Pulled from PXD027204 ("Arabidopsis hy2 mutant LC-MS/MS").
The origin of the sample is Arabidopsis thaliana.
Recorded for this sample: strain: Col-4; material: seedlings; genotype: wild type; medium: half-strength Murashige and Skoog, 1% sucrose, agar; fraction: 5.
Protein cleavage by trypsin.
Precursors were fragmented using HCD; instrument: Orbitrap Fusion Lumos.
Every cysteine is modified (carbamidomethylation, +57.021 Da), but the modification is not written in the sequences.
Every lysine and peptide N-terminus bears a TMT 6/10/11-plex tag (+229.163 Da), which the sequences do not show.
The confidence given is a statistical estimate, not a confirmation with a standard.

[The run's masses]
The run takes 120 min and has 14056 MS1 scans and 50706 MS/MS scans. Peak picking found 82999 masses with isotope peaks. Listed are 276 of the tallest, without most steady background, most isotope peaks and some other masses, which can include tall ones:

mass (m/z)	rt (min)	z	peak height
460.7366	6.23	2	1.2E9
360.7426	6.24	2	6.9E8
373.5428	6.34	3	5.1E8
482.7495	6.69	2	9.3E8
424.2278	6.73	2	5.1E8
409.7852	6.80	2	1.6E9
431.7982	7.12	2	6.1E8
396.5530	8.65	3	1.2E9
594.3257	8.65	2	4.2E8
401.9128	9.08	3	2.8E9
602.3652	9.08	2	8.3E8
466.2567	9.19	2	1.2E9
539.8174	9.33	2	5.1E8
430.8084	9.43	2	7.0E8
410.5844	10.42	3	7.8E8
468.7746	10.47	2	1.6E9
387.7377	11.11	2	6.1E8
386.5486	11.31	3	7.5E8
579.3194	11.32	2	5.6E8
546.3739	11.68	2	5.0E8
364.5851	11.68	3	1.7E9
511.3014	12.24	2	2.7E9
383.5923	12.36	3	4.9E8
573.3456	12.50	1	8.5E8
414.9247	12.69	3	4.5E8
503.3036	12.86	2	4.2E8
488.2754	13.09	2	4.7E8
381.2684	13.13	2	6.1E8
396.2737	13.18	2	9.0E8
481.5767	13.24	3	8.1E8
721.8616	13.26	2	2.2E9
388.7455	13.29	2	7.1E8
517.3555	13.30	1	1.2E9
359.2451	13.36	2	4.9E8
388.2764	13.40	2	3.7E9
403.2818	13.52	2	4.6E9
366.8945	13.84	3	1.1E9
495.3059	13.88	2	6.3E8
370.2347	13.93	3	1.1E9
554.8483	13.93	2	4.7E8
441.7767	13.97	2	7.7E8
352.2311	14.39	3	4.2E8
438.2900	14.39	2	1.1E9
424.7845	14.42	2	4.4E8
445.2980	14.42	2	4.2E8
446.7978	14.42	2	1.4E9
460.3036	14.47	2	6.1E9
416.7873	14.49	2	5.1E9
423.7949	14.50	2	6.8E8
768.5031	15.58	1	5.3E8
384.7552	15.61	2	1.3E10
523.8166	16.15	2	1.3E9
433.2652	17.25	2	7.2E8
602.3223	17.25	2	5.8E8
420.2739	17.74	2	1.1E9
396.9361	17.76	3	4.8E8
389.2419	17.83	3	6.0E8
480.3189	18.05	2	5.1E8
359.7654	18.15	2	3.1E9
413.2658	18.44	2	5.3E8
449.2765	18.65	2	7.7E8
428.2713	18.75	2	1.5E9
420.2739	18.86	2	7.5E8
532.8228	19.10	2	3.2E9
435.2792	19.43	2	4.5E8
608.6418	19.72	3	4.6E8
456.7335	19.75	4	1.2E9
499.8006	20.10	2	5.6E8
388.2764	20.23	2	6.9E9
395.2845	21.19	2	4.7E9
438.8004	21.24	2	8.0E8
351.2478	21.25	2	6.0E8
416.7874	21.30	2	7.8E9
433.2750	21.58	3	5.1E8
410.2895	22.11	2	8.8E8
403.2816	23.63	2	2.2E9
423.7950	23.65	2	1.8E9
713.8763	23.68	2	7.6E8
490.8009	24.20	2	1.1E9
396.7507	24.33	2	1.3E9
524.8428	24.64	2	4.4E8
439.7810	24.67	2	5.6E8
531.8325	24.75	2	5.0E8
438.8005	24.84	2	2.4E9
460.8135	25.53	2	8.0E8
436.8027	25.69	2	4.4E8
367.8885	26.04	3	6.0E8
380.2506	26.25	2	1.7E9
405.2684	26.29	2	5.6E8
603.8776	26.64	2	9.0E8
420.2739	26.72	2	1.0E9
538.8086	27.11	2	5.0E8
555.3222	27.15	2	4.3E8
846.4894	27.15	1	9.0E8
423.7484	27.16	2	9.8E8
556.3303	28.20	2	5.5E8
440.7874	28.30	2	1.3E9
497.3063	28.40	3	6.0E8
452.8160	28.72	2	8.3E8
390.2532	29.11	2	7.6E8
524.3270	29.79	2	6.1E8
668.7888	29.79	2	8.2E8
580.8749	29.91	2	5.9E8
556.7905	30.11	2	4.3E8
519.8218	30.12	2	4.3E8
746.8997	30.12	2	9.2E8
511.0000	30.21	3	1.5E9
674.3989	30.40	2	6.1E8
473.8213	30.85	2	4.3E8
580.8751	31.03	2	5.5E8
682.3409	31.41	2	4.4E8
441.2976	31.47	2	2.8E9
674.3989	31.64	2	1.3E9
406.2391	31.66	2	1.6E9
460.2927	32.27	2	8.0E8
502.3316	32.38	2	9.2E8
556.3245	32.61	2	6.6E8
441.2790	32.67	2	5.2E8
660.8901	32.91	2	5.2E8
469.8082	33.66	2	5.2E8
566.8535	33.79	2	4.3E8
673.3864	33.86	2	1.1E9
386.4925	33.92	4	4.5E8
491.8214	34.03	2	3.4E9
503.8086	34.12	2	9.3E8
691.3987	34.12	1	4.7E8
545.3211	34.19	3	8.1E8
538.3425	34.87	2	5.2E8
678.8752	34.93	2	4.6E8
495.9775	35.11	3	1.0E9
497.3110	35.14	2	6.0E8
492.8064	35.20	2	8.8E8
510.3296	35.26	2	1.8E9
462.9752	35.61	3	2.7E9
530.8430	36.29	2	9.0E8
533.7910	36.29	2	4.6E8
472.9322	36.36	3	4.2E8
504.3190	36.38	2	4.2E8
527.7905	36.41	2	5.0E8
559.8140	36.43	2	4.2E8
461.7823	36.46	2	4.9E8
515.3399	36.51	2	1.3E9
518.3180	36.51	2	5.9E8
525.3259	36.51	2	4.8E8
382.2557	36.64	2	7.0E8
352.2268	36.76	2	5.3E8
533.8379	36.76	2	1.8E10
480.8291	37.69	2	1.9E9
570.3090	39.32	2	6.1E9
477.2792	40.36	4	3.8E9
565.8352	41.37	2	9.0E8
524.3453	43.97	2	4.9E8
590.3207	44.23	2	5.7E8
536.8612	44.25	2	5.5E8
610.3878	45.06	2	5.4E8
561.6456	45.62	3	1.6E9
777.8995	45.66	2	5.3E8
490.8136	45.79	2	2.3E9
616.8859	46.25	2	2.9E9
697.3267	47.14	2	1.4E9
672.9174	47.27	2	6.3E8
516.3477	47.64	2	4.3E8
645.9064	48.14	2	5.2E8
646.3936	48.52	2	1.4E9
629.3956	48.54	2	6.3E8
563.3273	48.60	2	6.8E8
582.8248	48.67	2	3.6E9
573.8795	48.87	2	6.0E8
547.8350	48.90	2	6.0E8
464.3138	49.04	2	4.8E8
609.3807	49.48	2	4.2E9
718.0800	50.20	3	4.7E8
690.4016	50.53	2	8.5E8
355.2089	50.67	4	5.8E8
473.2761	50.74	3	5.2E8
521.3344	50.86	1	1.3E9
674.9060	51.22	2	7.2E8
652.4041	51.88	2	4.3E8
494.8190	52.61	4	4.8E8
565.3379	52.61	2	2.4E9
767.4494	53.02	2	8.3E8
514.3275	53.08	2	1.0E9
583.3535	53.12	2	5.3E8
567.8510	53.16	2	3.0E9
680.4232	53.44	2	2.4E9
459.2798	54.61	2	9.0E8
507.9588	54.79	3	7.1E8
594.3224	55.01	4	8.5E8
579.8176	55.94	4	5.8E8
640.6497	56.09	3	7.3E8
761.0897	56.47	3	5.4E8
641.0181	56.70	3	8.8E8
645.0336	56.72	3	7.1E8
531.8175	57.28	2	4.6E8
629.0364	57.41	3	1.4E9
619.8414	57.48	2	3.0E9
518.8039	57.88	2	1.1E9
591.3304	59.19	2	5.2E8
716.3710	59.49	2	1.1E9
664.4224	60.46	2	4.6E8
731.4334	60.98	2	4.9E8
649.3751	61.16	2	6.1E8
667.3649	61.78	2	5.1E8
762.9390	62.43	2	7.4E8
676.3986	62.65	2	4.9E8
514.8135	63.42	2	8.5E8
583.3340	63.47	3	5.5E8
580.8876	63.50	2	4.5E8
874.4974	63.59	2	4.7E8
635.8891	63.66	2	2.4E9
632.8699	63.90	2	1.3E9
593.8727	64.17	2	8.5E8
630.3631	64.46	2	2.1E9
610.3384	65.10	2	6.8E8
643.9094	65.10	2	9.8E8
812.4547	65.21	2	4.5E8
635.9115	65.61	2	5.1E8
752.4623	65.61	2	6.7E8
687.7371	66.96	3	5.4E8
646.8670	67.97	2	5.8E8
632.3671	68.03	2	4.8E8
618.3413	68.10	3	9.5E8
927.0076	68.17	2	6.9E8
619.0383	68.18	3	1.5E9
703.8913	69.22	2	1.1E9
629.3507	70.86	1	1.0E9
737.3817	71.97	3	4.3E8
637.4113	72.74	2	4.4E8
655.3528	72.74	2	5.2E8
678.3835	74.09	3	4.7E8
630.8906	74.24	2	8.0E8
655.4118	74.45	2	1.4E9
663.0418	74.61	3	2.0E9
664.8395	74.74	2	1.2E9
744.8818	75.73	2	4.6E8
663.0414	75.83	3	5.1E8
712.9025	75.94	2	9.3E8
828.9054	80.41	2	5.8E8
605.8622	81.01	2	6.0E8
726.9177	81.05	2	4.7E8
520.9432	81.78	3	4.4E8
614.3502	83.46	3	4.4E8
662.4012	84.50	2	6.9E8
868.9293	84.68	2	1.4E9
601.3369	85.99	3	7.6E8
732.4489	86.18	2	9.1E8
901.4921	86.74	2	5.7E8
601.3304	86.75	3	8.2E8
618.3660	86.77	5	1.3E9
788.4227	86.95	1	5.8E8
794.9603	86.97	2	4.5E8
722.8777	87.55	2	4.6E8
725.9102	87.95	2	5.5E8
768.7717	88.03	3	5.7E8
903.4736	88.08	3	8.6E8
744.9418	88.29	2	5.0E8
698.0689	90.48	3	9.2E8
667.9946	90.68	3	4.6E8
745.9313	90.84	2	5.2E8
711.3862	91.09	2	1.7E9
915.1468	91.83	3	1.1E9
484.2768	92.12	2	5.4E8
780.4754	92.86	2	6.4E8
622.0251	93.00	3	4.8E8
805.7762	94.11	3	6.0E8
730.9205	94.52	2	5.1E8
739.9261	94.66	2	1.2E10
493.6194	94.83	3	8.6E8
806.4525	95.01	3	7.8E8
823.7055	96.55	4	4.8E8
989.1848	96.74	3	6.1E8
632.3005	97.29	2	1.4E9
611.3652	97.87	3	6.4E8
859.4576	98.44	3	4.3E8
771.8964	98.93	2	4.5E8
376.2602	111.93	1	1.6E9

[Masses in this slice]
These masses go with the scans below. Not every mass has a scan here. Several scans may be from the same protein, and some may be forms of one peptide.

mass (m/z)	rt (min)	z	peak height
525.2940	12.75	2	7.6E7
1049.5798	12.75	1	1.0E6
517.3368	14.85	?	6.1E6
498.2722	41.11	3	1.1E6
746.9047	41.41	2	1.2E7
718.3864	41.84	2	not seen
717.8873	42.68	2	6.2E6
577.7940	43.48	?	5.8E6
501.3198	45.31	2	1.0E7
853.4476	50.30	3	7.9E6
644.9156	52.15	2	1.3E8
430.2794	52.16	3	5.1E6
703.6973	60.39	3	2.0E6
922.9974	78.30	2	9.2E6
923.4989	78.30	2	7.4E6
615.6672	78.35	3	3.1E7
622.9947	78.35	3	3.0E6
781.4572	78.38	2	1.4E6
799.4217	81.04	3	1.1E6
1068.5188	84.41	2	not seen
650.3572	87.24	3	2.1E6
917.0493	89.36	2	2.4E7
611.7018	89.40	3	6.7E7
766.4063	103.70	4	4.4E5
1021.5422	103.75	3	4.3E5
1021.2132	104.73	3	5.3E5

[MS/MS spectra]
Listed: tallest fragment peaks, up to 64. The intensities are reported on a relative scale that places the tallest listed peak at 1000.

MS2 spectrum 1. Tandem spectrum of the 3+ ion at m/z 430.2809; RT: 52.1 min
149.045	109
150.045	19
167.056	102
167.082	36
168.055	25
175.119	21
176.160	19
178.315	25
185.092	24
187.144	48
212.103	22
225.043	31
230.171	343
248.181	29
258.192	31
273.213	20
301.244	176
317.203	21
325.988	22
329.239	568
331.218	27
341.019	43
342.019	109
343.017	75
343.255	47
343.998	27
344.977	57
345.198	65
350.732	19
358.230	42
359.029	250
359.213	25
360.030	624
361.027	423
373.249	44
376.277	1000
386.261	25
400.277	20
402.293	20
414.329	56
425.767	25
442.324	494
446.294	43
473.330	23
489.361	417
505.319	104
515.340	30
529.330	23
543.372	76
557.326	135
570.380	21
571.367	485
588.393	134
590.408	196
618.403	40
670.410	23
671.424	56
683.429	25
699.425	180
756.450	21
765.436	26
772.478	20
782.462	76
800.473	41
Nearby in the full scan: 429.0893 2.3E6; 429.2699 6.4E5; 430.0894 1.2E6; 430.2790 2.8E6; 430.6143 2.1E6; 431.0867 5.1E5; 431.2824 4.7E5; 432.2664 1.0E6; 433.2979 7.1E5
Peak identities: 376.277 y(1), 489.361 y(2), 590.408 y(3), 329.239 b(1), 442.324 b(2), 571.367 b(3), 699.425 b(4), 800.473 b(5), 350.732 y(4)-H2O++, 782.462 b(5)-H2O, 301.244 a(1), 414.329 a(2), 543.372 a(3), 772.478 a(5), 230.171 intact tag
Peptide candidates: {"VIEQTLK": "98%"}
Protein: Acetyl-coenzyme A carboxylase carboxyl transferase subunit beta, chloroplastic (accD, P56765)

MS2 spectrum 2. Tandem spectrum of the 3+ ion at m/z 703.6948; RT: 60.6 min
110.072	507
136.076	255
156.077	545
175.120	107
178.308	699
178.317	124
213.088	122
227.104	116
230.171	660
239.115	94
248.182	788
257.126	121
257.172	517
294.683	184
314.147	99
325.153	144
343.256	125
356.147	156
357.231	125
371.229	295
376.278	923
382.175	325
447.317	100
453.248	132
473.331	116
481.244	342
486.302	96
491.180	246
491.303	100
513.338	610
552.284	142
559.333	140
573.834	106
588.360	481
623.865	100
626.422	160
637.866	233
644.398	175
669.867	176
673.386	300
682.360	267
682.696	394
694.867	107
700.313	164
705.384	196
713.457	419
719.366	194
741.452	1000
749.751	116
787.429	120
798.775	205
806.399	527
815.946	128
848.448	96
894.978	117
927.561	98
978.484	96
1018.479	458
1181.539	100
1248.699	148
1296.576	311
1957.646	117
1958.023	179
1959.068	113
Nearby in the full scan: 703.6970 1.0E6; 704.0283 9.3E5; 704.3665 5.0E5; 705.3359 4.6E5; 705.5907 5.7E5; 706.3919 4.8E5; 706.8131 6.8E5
Peak identities: none made
Peptide candidates: unassigned

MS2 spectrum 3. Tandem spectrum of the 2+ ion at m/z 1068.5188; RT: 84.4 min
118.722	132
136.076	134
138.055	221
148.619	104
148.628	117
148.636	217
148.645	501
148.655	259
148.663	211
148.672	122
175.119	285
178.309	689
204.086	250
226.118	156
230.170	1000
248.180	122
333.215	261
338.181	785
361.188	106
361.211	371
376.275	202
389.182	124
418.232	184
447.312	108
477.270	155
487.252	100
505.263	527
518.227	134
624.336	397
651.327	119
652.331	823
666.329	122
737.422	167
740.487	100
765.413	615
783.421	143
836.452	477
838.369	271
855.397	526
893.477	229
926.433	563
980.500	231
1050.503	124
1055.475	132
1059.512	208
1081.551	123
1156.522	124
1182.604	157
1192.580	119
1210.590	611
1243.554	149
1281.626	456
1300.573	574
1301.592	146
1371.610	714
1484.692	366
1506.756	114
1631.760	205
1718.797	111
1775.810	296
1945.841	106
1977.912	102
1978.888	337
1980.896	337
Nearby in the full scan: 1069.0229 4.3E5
Peak identities: 175.119 y(1), 338.181 y(2), 855.397 y(7), 926.433 y(8), 1055.475 y(9), 1156.522 y(10), 1243.554 y(11), 1300.573 y(12), 1371.610 y(13), 1484.692 y(14), 1631.760 y(15), 1718.797 y(16), 1775.810 y(17), 361.211 b(1), 418.232 b(2), 505.263 b(3), 652.331 b(4), 765.413 b(5), 836.452 b(6), 893.477 b(7), 980.500 b(8), 1081.551 b(9), 1210.590 b(10), 1281.626 b(11), 1506.756 b(14), 838.369 y(7)-NH3, 487.252 b(3)-H2O, 1192.580 b(10)-H2O, 333.215 a(1), 477.270 a(3), 624.336 a(4), 737.422 a(5), 1182.604 a(10), 1059.512 p-H2O++, 226.118 internal APG, 389.182 internal PGAY, 136.076 immonium Y, 230.170 intact tag
Peptide candidates: {"MGSFLAGSTEAPGAYEYR": "99%"}
Protein: Inosine-5'-monophosphate dehydrogenase 2 (At1g16350, Q9SA34)

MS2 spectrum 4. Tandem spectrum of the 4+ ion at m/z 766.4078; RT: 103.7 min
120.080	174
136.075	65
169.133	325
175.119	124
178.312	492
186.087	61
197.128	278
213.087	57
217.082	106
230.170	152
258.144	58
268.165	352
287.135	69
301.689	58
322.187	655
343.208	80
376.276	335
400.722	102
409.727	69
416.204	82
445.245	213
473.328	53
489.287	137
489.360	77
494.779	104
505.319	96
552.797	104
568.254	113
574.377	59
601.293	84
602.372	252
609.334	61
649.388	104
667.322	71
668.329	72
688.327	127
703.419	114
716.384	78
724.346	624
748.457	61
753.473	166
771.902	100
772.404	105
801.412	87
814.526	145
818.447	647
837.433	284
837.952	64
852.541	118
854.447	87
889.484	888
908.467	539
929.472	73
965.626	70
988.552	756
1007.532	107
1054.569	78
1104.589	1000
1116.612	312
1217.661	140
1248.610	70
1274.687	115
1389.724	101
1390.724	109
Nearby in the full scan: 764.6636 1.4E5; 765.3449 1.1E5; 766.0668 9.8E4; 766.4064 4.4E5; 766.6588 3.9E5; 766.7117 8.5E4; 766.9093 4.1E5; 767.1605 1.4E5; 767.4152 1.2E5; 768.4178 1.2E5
Peak identities: 175.119 y(1), 322.187 y(2), 568.254 y(4), 667.322 y(5), 724.346 y(6), 837.433 y(7), 908.467 y(8), 1007.532 y(9), 1104.589 y(10), 552.797 y(10)++, 609.334 y(11)++, 1389.724 y(13), 489.287 b(3), 602.372 b(4), 703.419 b(5), 818.447 b(6), 889.484 b(7), 988.552 b(8), 1116.612 b(9), 1217.661 b(10), 1274.687 b(11), 574.377 a(4), 169.133 internal PV-CO, 186.087 internal GQ, 197.128 internal PV, 217.082 internal TD, 268.165 internal GIP, 287.135 internal QTG, 120.080 immonium F, 230.170 intact tag, 1390.724 y(13) M+1
Peptide candidates: {"TTGLTDAVQTGTGQLN[Deamidated]GIPVALGVMDFR": "90%"}
Protein: Acetyl-coenzyme A carboxylase carboxyl transferase subunit beta, chloroplastic (accD, P56765)

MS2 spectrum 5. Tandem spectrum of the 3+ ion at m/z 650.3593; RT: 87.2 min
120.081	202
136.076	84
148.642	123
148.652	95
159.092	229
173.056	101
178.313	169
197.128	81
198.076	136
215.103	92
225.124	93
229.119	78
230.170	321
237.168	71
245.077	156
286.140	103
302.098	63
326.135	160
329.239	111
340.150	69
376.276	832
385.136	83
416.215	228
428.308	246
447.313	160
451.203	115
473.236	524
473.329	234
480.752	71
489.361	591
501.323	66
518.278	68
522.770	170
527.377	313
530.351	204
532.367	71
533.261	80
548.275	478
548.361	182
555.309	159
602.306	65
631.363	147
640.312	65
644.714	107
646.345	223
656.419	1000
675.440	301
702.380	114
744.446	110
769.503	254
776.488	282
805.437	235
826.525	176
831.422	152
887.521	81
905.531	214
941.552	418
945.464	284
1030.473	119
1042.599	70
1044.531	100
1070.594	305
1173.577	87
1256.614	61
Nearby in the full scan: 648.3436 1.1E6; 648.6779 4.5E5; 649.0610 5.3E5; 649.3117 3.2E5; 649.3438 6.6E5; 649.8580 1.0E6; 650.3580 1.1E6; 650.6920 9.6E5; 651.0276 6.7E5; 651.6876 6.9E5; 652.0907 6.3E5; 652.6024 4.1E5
Peak identities: 376.276 y(1), 489.361 y(2), 675.440 y(3), 776.488 y(4), 905.531 y(5), 555.309 b(3), 702.380 b(4), 831.422 b(5), 416.215 b(5)++, 945.464 b(6), 473.236 b(6)++, 1044.531 b(7), 522.770 b(7)++, 1173.577 b(8), 887.521 y(5)-H2O, 1256.614 b(9)-H2O, 120.081 immonium F, 159.092 immonium W, 230.170 intact tag
Peptide candidates: {"HSTFENVETWLK": "99%"}
Protein: Ras-related protein RABA1c (RABA1C, Q9FK68)

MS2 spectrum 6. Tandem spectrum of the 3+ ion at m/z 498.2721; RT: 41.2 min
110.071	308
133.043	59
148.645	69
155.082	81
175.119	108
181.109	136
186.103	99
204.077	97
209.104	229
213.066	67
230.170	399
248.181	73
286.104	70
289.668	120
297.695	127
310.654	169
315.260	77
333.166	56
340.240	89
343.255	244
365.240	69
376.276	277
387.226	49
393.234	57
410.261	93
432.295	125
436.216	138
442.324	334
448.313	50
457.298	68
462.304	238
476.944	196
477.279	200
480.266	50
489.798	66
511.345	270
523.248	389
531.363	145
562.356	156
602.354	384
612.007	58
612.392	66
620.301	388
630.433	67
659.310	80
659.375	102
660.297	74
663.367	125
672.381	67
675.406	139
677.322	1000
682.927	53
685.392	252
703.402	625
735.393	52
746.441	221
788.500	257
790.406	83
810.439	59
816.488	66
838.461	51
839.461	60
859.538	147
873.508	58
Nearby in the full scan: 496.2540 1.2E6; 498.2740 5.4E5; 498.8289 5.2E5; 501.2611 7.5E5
Peak identities: 175.119 y(1), 436.216 y(4), 523.248 y(5), 620.301 y(6), 310.654 y(6)++, 677.322 y(7), 790.406 y(8), 343.255 b(1), 442.324 b(2), 602.354 b(3), 703.402 b(4), 816.488 b(5), 873.508 b(6), 659.310 y(7)-H2O, 660.297 y(7)-NH3, 685.392 b(4)-H2O, 315.260 a(1), 675.406 a(4), 155.082 internal GP, 133.043 immonium C(cam), 230.170 intact tag
Peptide candidates: {"IVCTIGPSSSSR": "99%"}
Protein: Plastidial pyruvate kinase 3, chloroplastic (PKP3, Q93Z53)

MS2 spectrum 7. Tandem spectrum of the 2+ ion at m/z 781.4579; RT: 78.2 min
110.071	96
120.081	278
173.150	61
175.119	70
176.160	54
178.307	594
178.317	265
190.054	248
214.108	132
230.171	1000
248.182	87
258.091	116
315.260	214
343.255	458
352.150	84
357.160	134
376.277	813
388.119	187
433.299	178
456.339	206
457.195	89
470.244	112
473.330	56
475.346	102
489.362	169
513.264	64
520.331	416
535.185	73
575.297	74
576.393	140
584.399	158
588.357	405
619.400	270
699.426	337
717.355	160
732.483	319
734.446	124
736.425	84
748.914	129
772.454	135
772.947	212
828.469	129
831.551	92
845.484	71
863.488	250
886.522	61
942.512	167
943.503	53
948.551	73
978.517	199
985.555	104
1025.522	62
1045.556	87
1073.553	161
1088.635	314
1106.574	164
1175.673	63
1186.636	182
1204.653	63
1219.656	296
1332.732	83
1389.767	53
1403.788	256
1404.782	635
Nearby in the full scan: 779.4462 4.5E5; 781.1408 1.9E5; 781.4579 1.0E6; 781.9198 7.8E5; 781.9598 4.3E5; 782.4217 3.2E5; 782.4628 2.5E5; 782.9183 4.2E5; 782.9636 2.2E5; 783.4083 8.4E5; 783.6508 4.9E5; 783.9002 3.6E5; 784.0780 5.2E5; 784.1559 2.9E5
Peak identities: 376.277 y(1), 489.362 y(2), 734.446 y(4), 863.488 y(5), 978.517 y(6), 1106.574 y(7), 1219.656 y(8), 343.255 b(1), 456.339 b(2), 584.399 b(3), 699.426 b(4), 828.469 b(5), 942.512 b(6), 1073.553 b(7), 1186.636 b(8), 845.484 y(5)-H2O, 315.260 a(1), 1045.556 a(7), 772.454 p-H2O++, 772.947 p-NH3++, 230.171 intact tag
Peptide candidates: {"LLQDENMLK": "99%"}
Protein: Plastidial pyruvate kinase 3, chloroplastic (PKP3, Q93Z53)

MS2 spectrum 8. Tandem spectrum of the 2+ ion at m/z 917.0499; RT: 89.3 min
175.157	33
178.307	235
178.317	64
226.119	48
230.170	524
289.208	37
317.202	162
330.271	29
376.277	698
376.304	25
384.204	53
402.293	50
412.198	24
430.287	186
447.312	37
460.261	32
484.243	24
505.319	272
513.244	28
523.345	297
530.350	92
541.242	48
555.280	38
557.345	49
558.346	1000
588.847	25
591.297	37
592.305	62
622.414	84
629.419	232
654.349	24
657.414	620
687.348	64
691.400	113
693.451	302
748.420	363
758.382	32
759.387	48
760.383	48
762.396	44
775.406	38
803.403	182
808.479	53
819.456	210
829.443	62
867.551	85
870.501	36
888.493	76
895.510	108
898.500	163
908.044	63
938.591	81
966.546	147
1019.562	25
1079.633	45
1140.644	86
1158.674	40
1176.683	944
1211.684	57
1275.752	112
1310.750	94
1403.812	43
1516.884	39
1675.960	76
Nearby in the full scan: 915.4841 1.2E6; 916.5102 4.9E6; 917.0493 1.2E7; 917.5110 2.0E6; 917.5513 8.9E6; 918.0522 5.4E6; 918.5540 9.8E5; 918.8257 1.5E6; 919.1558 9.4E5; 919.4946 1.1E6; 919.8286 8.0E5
Peak identities: 376.277 y(1), 523.345 y(2), 622.414 y(3), 693.451 y(4), 808.479 y(5), 895.510 y(6), 966.546 y(7), 1079.633 y(8), 1176.683 y(9), 588.847 y(9)++, 1275.752 y(10), 1403.812 y(11), 1516.884 y(12), 317.202 b(1), 430.287 b(2), 558.346 b(3), 657.414 b(4), 867.551 b(6), 938.591 b(7), 1140.644 b(9), 1211.684 b(10), 1310.750 b(11), 1158.674 y(9)-H2O, 289.208 a(1), 402.293 a(2), 530.350 a(3), 629.419 a(4), 908.044 p-H2O++, 484.243 internal PIASD, 555.280 internal PIASDA, 230.170 intact tag
Peptide candidates: {"SLQVPIASDAVFK": "99%"}
Protein: Inosine-5'-monophosphate dehydrogenase 2 (At1g16350, Q9SA34)

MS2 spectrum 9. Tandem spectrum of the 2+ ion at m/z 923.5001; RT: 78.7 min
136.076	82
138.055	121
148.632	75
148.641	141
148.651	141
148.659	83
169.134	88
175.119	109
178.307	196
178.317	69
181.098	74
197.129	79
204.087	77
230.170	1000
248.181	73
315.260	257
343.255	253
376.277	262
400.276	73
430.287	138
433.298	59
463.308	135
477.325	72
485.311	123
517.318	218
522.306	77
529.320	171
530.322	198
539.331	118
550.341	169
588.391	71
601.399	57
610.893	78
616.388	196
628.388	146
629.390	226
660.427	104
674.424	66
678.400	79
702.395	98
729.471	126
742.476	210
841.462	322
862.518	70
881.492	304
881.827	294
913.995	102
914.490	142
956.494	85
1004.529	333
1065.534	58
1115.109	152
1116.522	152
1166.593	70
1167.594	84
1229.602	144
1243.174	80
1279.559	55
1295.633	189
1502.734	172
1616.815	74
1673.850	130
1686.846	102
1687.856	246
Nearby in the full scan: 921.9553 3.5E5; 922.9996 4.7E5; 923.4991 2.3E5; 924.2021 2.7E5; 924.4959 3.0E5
Peak identities: 376.277 y(1), 463.308 y(2), 550.341 y(3), 678.400 y(4), 841.462 y(5), 956.494 y(6), 1116.522 y(7), 1229.602 y(8), 1502.734 y(11), 343.255 b(1), 430.287 b(2), 517.318 b(3), 616.388 b(4), 729.471 b(5), 1004.529 b(7), 1167.594 b(8), 315.260 a(1), 588.391 a(4), 913.995 p-H2O++, 914.490 p-NH3++, 136.076 immonium Y, 230.170 intact tag
Peptide candidates: {"ISSVLCDYQSSK via the M+1 peak": "99%"}
Protein: Acetyl-coenzyme A carboxylase carboxyl transferase subunit beta, chloroplastic (accD, P56765)

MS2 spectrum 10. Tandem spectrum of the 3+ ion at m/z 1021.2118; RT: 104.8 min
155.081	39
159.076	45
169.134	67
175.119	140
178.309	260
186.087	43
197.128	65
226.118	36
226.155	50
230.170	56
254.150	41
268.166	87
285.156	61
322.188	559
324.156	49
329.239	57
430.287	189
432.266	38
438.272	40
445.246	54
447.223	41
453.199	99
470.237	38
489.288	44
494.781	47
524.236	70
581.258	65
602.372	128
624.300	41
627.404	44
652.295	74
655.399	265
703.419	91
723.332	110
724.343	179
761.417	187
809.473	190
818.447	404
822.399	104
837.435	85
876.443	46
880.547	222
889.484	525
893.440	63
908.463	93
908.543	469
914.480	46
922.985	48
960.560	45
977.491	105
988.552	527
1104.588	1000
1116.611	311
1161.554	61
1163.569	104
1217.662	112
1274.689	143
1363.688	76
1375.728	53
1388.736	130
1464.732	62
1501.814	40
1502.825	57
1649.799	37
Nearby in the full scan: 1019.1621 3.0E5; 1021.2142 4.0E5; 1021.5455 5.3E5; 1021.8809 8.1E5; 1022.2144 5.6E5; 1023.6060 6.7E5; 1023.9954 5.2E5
Compared with scan 4, the neutral mass is about 0.99 Da lighter. Recurring here: that scan's b(10), b(11), y(1), y(2), y(6), y(7), y(8) and y(10). Shifted by that mass: scan 4's y(13) to 1388.736.
Peak identities: 175.119 y(1), 322.188 y(2), 724.343 y(6), 837.435 y(7), 908.463 y(8), 1104.588 y(10), 1388.736 y(13), 1501.814 y(14), 922.985 y(18)++, 432.266 b(2), 489.288 b(3), 602.372 b(4), 703.419 b(5), 818.447 b(6), 889.484 b(7), 988.552 b(8), 1116.611 b(9), 1217.662 b(10), 1274.689 b(11), 1375.728 b(12), 914.480 y(18)-NH3++, 960.560 a(8), 159.076 internal TG, 169.134 internal PV-CO, 186.087 internal GQ, 197.128 internal PV, 268.166 internal GIP, 285.156 internal LNG, 438.272 internal PVALG, 230.170 intact tag, 1502.825 y(14) M+1
Peptide candidates: {"TTGLTDAVQTGTGQLNGIPVALGVMDFR": "99%"}
Protein: Acetyl-coenzyme A carboxylase carboxyl transferase subunit beta, chloroplastic (accD, P56765)

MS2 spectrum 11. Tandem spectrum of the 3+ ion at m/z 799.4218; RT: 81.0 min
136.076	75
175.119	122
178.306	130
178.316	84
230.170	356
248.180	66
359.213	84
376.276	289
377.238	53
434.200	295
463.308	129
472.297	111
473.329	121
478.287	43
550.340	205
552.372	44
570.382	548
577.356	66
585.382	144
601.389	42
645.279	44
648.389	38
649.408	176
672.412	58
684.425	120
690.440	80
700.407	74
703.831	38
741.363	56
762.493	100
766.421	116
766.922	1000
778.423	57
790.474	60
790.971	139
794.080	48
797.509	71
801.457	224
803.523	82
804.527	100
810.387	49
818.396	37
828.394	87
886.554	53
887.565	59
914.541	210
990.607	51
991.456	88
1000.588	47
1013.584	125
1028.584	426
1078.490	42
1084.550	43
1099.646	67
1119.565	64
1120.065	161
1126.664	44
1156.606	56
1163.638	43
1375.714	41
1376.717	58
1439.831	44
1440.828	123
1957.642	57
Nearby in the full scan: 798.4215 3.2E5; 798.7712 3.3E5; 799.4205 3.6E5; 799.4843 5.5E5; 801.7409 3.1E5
Peak identities: 376.276 y(1), 463.308 y(2), 550.340 y(3), 649.408 y(4), 762.493 y(5), 990.607 y(7), 741.363 b(5), 828.394 b(6), 991.456 b(7), 1078.490 b(8), 810.387 b(6)-H2O, 136.076 immonium Y, 230.170 intact tag
Peptide candidates: {"SSYSSSYSNNVDLLVSSK via the M+1 peak": "98%"}
Protein: Acetyl-coenzyme A carboxylase carboxyl transferase subunit beta, chloroplastic (accD, P56765)

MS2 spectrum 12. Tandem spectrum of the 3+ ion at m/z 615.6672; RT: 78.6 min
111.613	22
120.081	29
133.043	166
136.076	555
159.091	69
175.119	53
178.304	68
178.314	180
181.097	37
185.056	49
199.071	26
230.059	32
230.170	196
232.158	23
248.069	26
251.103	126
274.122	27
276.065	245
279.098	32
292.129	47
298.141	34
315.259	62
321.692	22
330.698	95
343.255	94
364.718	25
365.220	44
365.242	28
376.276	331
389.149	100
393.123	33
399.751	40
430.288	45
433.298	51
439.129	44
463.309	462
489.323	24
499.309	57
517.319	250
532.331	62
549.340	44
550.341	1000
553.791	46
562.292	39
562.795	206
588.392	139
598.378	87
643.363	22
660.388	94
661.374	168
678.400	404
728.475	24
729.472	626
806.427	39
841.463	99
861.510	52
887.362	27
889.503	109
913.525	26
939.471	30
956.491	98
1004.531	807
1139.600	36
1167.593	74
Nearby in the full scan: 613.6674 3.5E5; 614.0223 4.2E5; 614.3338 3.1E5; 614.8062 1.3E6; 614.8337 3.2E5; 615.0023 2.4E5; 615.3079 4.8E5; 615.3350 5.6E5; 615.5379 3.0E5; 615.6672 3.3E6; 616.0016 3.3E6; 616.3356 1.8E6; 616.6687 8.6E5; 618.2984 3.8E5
Peak identities: 376.276 y(1), 463.309 y(2), 232.158 y(2)++, 550.341 y(3), 678.400 y(4), 841.463 y(5), 956.491 y(6), 343.255 b(1), 430.288 b(2), 517.319 b(3), 729.472 b(5), 889.503 b(6), 1004.531 b(7), 1167.593 b(8), 532.331 y(3)-H2O, 660.388 y(4)-H2O, 661.374 y(4)-NH3, 330.698 y(4)-H2O++, 939.471 y(6)-NH3, 499.309 b(3)-H2O, 598.378 b(4)-H2O, 315.259 a(1), 489.323 a(3), 861.510 a(6), 1139.600 a(8), 248.069 internal CD-CO, 251.103 internal DY-CO, 274.122 internal LC, 276.065 internal CD, 279.098 internal DY, 292.129 internal YQ, 389.149 internal LCD, 439.129 internal CDY, 133.043 immonium C(cam), 136.076 immonium Y, 230.170 intact tag
Peptide candidates: {"ISSVLCDYQSSK": "99%"}
Protein: Acetyl-coenzyme A carboxylase carboxyl transferase subunit beta, chloroplastic (accD, P56765)

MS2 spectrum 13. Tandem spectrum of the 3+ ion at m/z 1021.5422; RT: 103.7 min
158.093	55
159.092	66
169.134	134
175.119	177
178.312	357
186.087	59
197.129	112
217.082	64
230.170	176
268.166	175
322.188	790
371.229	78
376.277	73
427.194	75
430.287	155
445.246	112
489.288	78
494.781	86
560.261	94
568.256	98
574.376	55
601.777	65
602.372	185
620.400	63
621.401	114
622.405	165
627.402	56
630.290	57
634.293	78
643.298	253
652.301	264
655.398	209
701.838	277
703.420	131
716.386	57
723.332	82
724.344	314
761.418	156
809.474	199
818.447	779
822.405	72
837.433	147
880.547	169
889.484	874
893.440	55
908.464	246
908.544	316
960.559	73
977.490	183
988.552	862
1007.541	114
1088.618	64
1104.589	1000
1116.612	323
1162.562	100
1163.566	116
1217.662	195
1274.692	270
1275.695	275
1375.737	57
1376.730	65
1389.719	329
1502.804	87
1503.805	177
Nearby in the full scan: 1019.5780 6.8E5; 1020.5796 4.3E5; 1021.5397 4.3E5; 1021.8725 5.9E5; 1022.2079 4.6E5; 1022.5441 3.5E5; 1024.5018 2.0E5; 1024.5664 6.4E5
Same neutral mass as scan 4, at another charge and at about the same time. Shared peaks include that scan's y(2), y(4), y(6), y(7), y(8), y(9), y(10) and y(13).
Peak identities: 175.119 y(1), 322.188 y(2), 568.256 y(4), 724.344 y(6), 837.433 y(7), 908.464 y(8), 1007.541 y(9), 1104.589 y(10), 1389.719 y(13), 1502.804 y(14), 489.288 b(3), 602.372 b(4), 703.420 b(5), 818.447 b(6), 889.484 b(7), 988.552 b(8), 1116.612 b(9), 1217.662 b(10), 1274.692 b(11), 1375.737 b(12), 158.093 y(1)-NH3, 574.376 a(4), 960.559 a(8), 1088.618 a(9), 169.134 internal PV-CO, 186.087 internal GQ, 197.129 internal PV, 217.082 internal TD, 268.166 internal GIP, 230.170 intact tag, 1275.695 b(11) M+1, 1376.730 b(12) M+1
Peptide candidates: {"TTGLTDAVQTGTGQLN[Deamidated]GIPVALGVMDFR": "90%"}
Protein: Acetyl-coenzyme A carboxylase carboxyl transferase subunit beta, chloroplastic (accD, P56765)

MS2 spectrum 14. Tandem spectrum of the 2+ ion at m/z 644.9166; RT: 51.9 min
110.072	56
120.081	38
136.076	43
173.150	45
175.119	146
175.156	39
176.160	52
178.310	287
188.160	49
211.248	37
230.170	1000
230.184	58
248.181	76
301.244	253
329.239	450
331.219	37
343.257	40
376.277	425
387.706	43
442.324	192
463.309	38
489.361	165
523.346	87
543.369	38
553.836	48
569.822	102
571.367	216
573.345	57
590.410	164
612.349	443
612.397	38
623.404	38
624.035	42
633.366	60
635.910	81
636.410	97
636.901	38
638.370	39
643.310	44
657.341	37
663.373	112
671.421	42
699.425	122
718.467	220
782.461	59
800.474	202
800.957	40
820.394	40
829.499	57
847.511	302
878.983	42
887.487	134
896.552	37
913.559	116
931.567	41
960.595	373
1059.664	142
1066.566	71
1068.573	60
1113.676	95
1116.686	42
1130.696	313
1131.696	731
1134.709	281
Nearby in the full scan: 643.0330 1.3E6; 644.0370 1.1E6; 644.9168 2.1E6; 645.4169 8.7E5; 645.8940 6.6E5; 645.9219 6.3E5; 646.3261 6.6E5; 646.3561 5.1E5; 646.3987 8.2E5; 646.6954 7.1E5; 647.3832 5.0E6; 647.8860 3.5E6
Same neutral mass as scan 1, at another charge and at about the same time. The peaks in common include scan 1's b(1), b(2), b(3), b(4), b(5), y(1), y(2) and y(3).
Peak identities: 376.277 y(1), 489.361 y(2), 590.410 y(3), 718.467 y(4), 847.511 y(5), 960.595 y(6), 329.239 b(1), 442.324 b(2), 571.367 b(3), 699.425 b(4), 800.474 b(5), 913.559 b(6), 829.499 y(5)-H2O, 782.461 b(5)-H2O, 301.244 a(1), 543.369 a(3), 635.910 p-H2O++, 636.410 p-NH3++, 230.170 intact tag
Peptide candidates: {"VIEQTLK": "99%"}
Protein: Acetyl-coenzyme A carboxylase carboxyl transferase subunit beta, chloroplastic (accD, P56765)

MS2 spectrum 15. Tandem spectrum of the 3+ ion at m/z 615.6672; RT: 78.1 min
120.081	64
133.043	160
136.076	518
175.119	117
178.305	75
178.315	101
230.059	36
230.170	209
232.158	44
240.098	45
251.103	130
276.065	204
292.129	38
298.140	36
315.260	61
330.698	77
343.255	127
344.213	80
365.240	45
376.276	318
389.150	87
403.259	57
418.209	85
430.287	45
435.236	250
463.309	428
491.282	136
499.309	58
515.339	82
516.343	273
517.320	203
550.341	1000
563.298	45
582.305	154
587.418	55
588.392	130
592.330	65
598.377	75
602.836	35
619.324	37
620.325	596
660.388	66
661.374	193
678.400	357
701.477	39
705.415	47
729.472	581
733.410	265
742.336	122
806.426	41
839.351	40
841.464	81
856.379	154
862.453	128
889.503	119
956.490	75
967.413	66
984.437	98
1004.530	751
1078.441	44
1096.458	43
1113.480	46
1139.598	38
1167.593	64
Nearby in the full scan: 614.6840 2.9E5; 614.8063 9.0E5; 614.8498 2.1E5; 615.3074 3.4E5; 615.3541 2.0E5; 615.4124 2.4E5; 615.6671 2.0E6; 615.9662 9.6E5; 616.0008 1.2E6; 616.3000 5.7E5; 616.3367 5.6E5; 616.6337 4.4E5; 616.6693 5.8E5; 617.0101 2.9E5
The same precursor as scan 12. The peaks in common include that scan's b(8), y(1), y(2), y(2)++, y(3), y(4), y(5) and y(6).
Peak identities: 376.276 y(1), 463.309 y(2), 232.158 y(2)++, 550.341 y(3), 678.400 y(4), 841.464 y(5), 956.490 y(6), 343.255 b(1), 430.287 b(2), 517.320 b(3), 729.472 b(5), 889.503 b(6), 1004.530 b(7), 1167.593 b(8), 660.388 y(4)-H2O, 661.374 y(4)-NH3, 330.698 y(4)-H2O++, 499.309 b(3)-H2O, 598.377 b(4)-H2O, 315.260 a(1), 701.477 a(5), 1139.598 a(8), 276.065 internal CD, 292.129 internal YQ, 389.150 internal LCD, 133.043 immonium C(cam), 136.076 immonium Y, 230.170 intact tag
Peptide candidates: {"ISSVLCDYQSSK": "99%"}
Protein: Acetyl-coenzyme A carboxylase carboxyl transferase subunit beta, chloroplastic (accD, P56765)
Probably mixed in: NFEIEQNCFPYR/3 at m/z 615.97, with 175.119 y(1), 435.236 y(3), 491.282 b(2), 582.305 y(4), 620.325 b(3), 733.410 b(4), 742.336 y(5), 856.379 y(6), 862.453 b(5), 984.437 y(7), 1113.480 y(8)

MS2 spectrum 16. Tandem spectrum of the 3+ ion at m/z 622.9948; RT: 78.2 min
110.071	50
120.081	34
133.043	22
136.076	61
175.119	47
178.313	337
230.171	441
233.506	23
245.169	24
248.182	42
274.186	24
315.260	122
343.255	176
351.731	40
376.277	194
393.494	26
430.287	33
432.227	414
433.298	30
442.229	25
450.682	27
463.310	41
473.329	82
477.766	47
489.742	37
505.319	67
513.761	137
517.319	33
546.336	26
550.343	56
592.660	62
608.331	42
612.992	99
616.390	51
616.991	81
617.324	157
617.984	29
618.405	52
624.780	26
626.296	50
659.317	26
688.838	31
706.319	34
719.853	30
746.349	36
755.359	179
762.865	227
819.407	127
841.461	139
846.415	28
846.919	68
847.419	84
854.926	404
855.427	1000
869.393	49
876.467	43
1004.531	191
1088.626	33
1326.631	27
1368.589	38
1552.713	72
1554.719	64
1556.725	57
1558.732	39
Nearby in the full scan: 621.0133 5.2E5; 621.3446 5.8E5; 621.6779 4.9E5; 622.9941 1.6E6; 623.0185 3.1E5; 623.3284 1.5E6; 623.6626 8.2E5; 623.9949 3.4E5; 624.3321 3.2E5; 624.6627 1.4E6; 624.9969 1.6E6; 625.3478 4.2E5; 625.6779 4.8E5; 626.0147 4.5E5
Against scan 12, the neutral mass is about 21.98 Da heavier. The peaks in common include scan 12's b(1), b(2), b(3), y(1), y(2), y(3) and y(5).
Peak identities: 376.277 y(1), 463.310 y(2), 550.343 y(3), 841.461 y(5), 489.742 y(6)++, 626.296 y(8)++, 762.865 y(11)++, 343.255 b(1), 430.287 b(2), 517.319 b(3), 616.390 b(4), 315.260 a(1), 616.991 p-H2O+++, 617.324 p-NH3+++, 133.043 immonium C(cam), 136.076 immonium Y, 230.171 intact tag
Peptide candidates: {"ISSVLCDYQSSK with a sodium ion in place of a proton (+21.982 Da) (unlocalised)": "90%"}
Protein: Acetyl-coenzyme A carboxylase carboxyl transferase subunit beta, chloroplastic (accD, P56765)

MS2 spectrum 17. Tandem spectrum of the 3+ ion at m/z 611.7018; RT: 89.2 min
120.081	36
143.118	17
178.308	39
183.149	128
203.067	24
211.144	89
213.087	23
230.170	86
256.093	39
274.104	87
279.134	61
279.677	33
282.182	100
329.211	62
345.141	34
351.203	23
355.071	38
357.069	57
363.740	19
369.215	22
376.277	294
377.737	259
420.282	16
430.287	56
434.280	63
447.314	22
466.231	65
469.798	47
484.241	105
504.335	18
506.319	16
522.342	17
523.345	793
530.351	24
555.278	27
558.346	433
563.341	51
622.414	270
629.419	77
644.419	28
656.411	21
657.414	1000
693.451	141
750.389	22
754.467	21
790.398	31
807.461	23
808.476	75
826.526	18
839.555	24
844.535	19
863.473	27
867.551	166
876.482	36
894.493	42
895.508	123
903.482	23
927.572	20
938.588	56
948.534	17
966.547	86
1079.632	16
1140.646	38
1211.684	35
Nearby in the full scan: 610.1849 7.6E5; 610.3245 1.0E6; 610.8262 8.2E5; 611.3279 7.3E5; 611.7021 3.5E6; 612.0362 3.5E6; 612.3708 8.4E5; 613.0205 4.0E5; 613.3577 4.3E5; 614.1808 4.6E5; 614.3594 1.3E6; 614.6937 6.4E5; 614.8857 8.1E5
Same neutral mass as scan 8, at another charge and at about the same time. Recurring here: that scan's y(1), y(2), y(3), y(4), y(5), y(6), y(7) and y(8).
Peak identities: 376.277 y(1), 523.345 y(2), 622.414 y(3), 693.451 y(4), 808.476 y(5), 895.508 y(6), 966.547 y(7), 1079.632 y(8), 430.287 b(2), 558.346 b(3), 657.414 b(4), 754.467 b(5), 867.551 b(6), 938.588 b(7), 1140.646 b(9), 1211.684 b(10), 506.319 y(2)-NH3, 948.534 y(7)-H2O, 530.351 a(3), 629.419 a(4), 839.555 a(6), 183.149 internal PI-CO, 203.067 internal SD, 211.144 internal PI, 256.093 internal ASD-H2O, 274.104 internal ASD, 282.182 internal PIA, 345.141 internal ASDA, 369.215 internal PIAS, 484.241 internal PIASD, 555.278 internal PIASDA, 120.081 immonium F, 230.170 intact tag
Peptide candidates: {"SLQVPIASDAVFK": "99%"}
Protein: Inosine-5'-monophosphate dehydrogenase 2 (At1g16350, Q9SA34)

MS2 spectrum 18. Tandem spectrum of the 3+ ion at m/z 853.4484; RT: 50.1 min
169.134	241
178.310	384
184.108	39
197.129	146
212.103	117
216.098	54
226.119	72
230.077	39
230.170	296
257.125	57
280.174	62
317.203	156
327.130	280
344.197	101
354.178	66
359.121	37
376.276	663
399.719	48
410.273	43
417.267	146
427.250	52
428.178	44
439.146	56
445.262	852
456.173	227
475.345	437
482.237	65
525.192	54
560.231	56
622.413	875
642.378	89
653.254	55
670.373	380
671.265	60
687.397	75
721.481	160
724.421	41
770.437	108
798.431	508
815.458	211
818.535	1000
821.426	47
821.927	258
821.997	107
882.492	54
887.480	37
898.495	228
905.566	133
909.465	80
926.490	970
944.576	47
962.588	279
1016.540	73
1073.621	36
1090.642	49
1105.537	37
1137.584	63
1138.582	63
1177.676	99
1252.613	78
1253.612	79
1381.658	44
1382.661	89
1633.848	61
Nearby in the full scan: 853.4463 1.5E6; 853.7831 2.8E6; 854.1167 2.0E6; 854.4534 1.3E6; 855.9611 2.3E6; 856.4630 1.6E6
Peak identities: 376.276 y(1), 475.345 y(2), 622.413 y(3), 721.481 y(4), 818.535 y(5), 905.566 y(6), 962.588 y(7), 1090.642 y(8), 1177.676 y(9), 317.203 b(1), 445.262 b(2), 670.373 b(4), 798.431 b(5), 926.490 b(6), 1137.584 b(8), 1252.613 b(9), 1381.658 b(10), 944.576 y(7)-H2O, 1073.621 y(8)-NH3, 427.250 b(2)-H2O, 909.465 b(6)-NH3, 417.267 a(2), 642.378 a(4), 770.437 a(5), 898.495 a(6), 169.134 internal PV-CO, 184.108 internal PN-CO, 197.129 internal PV, 212.103 internal PN, 216.098 internal SQ, 226.119 internal QP, 230.077 internal ND, 257.125 internal QQ, 327.130 internal PND, 344.197 internal PVF, 354.178 internal QPQ, 359.121 internal NDE, 456.173 internal PNDE, 482.237 internal QPQQ, 671.265 internal PNDESQ, 230.170 intact tag, 1138.582 b(8) M+1, 1253.612 b(9) M+1
Peptide candidates: {"SQPQQQPNDESQGSPVFVK": "99%"}
Protein: T3F20.1 protein (T3F20.1, Q9LPI3)

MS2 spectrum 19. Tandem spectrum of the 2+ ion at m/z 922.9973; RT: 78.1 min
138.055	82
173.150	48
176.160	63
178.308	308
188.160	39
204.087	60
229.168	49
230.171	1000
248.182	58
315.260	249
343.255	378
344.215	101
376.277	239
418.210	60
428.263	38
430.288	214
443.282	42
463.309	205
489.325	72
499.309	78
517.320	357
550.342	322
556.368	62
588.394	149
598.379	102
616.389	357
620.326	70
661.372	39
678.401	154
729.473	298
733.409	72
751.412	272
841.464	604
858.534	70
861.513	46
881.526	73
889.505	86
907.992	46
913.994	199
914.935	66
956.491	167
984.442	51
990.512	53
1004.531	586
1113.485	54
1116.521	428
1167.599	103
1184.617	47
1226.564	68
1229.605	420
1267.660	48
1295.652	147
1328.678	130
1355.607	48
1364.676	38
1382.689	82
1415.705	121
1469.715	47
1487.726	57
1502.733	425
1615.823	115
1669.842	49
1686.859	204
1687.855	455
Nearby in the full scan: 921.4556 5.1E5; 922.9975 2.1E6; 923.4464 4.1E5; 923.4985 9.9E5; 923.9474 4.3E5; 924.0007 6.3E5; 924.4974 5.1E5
Same neutral mass as scan 12, at another charge and at about the same time. The peaks in common include that scan's b(7), b(8), y(1), y(2), y(3), y(4), y(5) and y(6).
Peak identities: 376.277 y(1), 463.309 y(2), 550.342 y(3), 678.401 y(4), 841.464 y(5), 956.491 y(6), 1116.521 y(7), 1229.605 y(8), 1328.678 y(9), 1415.705 y(10), 1502.733 y(11), 343.255 b(1), 430.288 b(2), 517.320 b(3), 616.389 b(4), 729.473 b(5), 889.505 b(6), 1004.531 b(7), 1167.599 b(8), 1295.652 b(9), 1382.689 b(10), 1469.715 b(11), 661.372 y(4)-NH3, 499.309 b(3)-H2O, 598.379 b(4)-H2O, 1364.676 b(10)-H2O, 315.260 a(1), 489.325 a(3), 588.394 a(4), 861.513 a(6), 1267.660 a(9), 913.994 p-H2O++, 230.171 intact tag
Peptide candidates: {"ISSVLCDYQSSK": "99%"}
Protein: Acetyl-coenzyme A carboxylase carboxyl transferase subunit beta, chloroplastic (accD, P56765)
Probably mixed in: NFEIEQNCFPYR/2 at m/z 923.44, with 620.326 b(3), 733.409 b(4), 984.442 y(7), 990.512 b(6), 1113.485 y(8), 1226.564 y(9), 1355.607 y(10)

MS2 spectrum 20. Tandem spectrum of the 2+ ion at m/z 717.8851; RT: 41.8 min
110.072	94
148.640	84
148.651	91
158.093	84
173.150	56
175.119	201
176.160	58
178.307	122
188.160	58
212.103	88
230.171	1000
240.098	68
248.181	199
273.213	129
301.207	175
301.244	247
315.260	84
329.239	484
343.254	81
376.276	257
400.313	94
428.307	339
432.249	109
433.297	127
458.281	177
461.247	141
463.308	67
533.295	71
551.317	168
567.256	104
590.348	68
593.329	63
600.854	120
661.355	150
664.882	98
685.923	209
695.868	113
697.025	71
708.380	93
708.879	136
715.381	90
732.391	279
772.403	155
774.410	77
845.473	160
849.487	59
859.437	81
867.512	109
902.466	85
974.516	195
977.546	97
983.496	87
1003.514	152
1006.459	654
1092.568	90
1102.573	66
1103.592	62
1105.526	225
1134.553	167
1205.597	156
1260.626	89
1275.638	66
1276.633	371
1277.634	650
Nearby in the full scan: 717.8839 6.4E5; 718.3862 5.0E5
Peak identities: 175.119 y(1), 461.247 y(4), 774.410 y(7), 902.466 y(8), 1003.514 y(9), 1134.553 y(10), 301.207 b(1), 432.249 b(2), 533.295 b(3), 661.355 b(4), 732.391 b(5), 845.473 b(6), 974.516 b(7), 1102.573 b(8), 158.093 y(1)-NH3, 273.213 a(1), 708.879 p-H2O++, 230.171 intact tag
Peptide candidates: {"AMTQALEQTGR": "99%"}
Protein: Copper chaperone for superoxide dismutase, chloroplastic/cytosolic (CCS, Q9LD47)
Probably mixed in: VVPAAAEMSSSR/2 at m/z 717.39, with 428.307 b(2), 567.256 y(5), 867.512 b(7), 1006.459 y(10), 1105.526 y(11)

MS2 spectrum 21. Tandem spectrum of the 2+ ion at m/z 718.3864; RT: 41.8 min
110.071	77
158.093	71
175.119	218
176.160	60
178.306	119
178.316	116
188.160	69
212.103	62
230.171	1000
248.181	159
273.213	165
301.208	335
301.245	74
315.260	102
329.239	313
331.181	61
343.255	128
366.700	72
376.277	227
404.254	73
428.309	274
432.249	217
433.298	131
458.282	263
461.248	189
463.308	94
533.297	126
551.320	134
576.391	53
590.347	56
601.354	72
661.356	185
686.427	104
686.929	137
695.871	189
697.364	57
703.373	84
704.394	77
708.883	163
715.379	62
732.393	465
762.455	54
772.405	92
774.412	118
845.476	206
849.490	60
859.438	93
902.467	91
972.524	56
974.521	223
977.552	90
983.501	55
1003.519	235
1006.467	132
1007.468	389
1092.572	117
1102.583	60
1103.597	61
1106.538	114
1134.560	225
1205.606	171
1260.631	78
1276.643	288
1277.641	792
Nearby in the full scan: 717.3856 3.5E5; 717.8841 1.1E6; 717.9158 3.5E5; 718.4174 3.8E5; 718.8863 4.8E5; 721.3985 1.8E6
Peak identities: 175.119 y(1), 461.248 y(4), 703.373 y(6), 774.412 y(7), 902.467 y(8), 1003.519 y(9), 1134.560 y(10), 301.208 b(1), 432.249 b(2), 533.297 b(3), 661.356 b(4), 732.393 b(5), 845.476 b(6), 974.521 b(7), 1102.583 b(8), 158.093 y(1)-NH3, 273.213 a(1), 404.254 a(2), 704.394 a(5), 708.883 p-H2O++, 230.171 intact tag
Peptide candidates: {"AMTQALEQTGR via the M+1 peak": "99%"}
Protein: Copper chaperone for superoxide dismutase, chloroplastic/cytosolic (CCS, Q9LD47)

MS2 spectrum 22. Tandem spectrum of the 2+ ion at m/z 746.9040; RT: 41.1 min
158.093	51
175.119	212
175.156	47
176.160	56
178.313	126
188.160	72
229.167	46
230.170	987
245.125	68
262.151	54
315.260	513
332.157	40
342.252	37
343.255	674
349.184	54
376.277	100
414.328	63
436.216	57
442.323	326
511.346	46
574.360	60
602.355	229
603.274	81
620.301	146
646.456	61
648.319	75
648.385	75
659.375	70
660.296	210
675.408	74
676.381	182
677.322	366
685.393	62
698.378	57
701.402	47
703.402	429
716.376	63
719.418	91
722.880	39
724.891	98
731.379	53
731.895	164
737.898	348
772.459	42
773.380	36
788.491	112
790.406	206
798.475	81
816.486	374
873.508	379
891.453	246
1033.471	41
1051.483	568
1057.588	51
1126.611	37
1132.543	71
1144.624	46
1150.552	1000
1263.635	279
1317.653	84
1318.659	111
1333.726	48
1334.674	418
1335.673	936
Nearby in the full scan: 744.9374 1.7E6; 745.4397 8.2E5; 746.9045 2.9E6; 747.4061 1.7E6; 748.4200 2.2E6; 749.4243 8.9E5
Same neutral mass as scan 6, in a different charge state and at about the same time. Shared peaks include that scan's b(4), b(5), b(6), y(1), y(4), y(6), y(7) and y(8).
Peak identities: 175.119 y(1), 262.151 y(2), 349.184 y(3), 436.216 y(4), 620.301 y(6), 677.322 y(7), 790.406 y(8), 891.453 y(9), 1051.483 y(10), 1150.552 y(11), 343.255 b(1), 442.323 b(2), 602.355 b(3), 703.402 b(4), 816.486 b(5), 873.508 b(6), 1057.588 b(8), 1144.624 b(9), 158.093 y(1)-NH3, 245.125 y(2)-NH3, 332.157 y(3)-NH3, 603.274 y(6)-NH3, 660.296 y(7)-NH3, 773.380 y(8)-NH3, 1033.471 y(10)-H2O, 1132.543 y(11)-H2O, 685.393 b(4)-H2O, 798.475 b(5)-H2O, 1126.611 b(9)-H2O, 315.260 a(1), 414.328 a(2), 574.360 a(3), 675.408 a(4), 788.491 a(5), 737.898 p-H2O++, 230.170 intact tag
Peptide candidates: {"IVCTIGPSSSSR": "99%"}
Protein: Plastidial pyruvate kinase 3, chloroplastic (PKP3, Q93Z53)

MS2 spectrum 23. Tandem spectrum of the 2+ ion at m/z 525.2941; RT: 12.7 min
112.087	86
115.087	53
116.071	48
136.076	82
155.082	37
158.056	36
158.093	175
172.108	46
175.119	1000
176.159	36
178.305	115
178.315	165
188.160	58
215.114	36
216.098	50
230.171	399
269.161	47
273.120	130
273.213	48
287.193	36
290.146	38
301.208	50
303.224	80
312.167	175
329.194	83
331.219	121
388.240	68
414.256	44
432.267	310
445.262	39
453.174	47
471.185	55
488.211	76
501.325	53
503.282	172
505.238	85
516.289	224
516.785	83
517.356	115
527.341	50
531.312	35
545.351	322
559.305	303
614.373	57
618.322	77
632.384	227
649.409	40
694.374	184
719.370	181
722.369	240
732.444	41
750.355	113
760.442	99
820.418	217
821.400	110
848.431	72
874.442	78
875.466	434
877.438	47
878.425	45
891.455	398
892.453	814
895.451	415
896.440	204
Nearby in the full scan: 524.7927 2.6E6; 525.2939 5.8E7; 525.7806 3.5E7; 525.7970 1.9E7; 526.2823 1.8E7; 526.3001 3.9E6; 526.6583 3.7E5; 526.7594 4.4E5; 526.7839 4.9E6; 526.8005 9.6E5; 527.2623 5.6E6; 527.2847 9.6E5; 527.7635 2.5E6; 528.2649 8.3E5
Peak identities: 175.119 y(1), 290.146 y(2), 505.238 y(4), 618.322 y(5), 719.370 y(6), 331.219 b(1), 432.267 b(2), 545.351 b(3), 632.384 b(4), 760.442 b(5), 875.466 b(6), 158.093 y(1)-NH3, 273.120 y(2)-NH3, 488.211 y(4)-NH3, 414.256 b(2)-H2O, 527.341 b(3)-H2O, 614.373 b(4)-H2O, 303.224 a(1), 517.356 a(3), 732.444 a(5), 516.289 p-H2O++, 516.785 p-NH3++, 216.098 internal SQ, 112.087 immonium R-NH3, 230.171 intact tag
Peptide candidates: {"TTISQDR": "99%"}
Protein: Acetyl-coenzyme A carboxylase carboxyl transferase subunit beta, chloroplastic (accD, P56765)
Probably mixed in: ASGNYPGR/2 at m/z 525.78, with 329.194 y(3), 388.240 b(2), 445.262 b(3), 559.305 b(4), 722.369 b(5), 750.355 y(7)

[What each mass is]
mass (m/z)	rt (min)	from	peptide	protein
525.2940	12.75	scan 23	TTISQDR	accD
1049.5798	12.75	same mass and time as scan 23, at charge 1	TTISQDR	accD
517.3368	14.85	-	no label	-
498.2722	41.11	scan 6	IVCTIGPSSSSR	PKP3
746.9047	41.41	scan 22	IVCTIGPSSSSR	PKP3
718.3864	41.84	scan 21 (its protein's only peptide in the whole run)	AMTQALEQTGR via the M+1 peak	CCS (rests on one peptide)
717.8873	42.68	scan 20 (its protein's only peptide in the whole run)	AMTQALEQTGR	CCS (rests on one peptide)
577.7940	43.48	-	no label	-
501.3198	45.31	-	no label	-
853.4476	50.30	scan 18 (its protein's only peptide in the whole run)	SQPQQQPNDESQGSPVFVK	T3F20.1 (rests on one peptide)
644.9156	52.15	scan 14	VIEQTLK	accD
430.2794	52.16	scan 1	VIEQTLK	accD
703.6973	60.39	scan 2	no label	-
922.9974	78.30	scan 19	ISSVLCDYQSSK	accD
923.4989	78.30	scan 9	ISSVLCDYQSSK via the M+1 peak	accD
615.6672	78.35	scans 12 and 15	ISSVLCDYQSSK	accD
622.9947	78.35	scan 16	ISSVLCDYQSSK with a sodium ion in place of a proton (+21.982 Da) (unlocalised)	accD
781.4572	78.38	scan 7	LLQDENMLK	PKP3
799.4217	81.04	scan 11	SSYSSSYSNNVDLLVSSK via the M+1 peak	accD
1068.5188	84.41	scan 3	MGSFLAGSTEAPGAYEYR	At1g16350
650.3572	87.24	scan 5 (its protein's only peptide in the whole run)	HSTFENVETWLK	RABA1C (rests on one peptide)
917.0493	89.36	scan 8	SLQVPIASDAVFK	At1g16350
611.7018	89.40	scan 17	SLQVPIASDAVFK	At1g16350
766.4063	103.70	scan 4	TTGLTDAVQTGTGQLN[Deamidated]GIPVALGVMDFR	accD
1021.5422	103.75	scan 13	TTGLTDAVQTGTGQLN[Deamidated]GIPVALGVMDFR	accD
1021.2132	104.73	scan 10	TTGLTDAVQTGTGQLNGIPVALGVMDFR	accD

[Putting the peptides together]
- Scans 1, 4, 9, 10, 11, 12, 13, 14, 15, 16, 19 and 23: 5 peptides of Acetyl-coenzyme A carboxylase carboxyl transferase subunit beta, chloroplastic (accD, P56765). These scans cover residues 34-40, 56-73, 303-330, 382-393 and 435-441 of its 488 residues.
- Scans 3, 8 and 17: 2 peptides of Inosine-5'-monophosphate dehydrogenase 2 (At1g16350, Q9SA34). These scans cover residues 99-111 and 376-393 of its 502 residues.
- Scans 6, 7 and 22: 2 peptides of Plastidial pyruvate kinase 3, chloroplastic (PKP3, Q93Z53). These scans cover residues 103-114 and 530-538 of its 571 residues.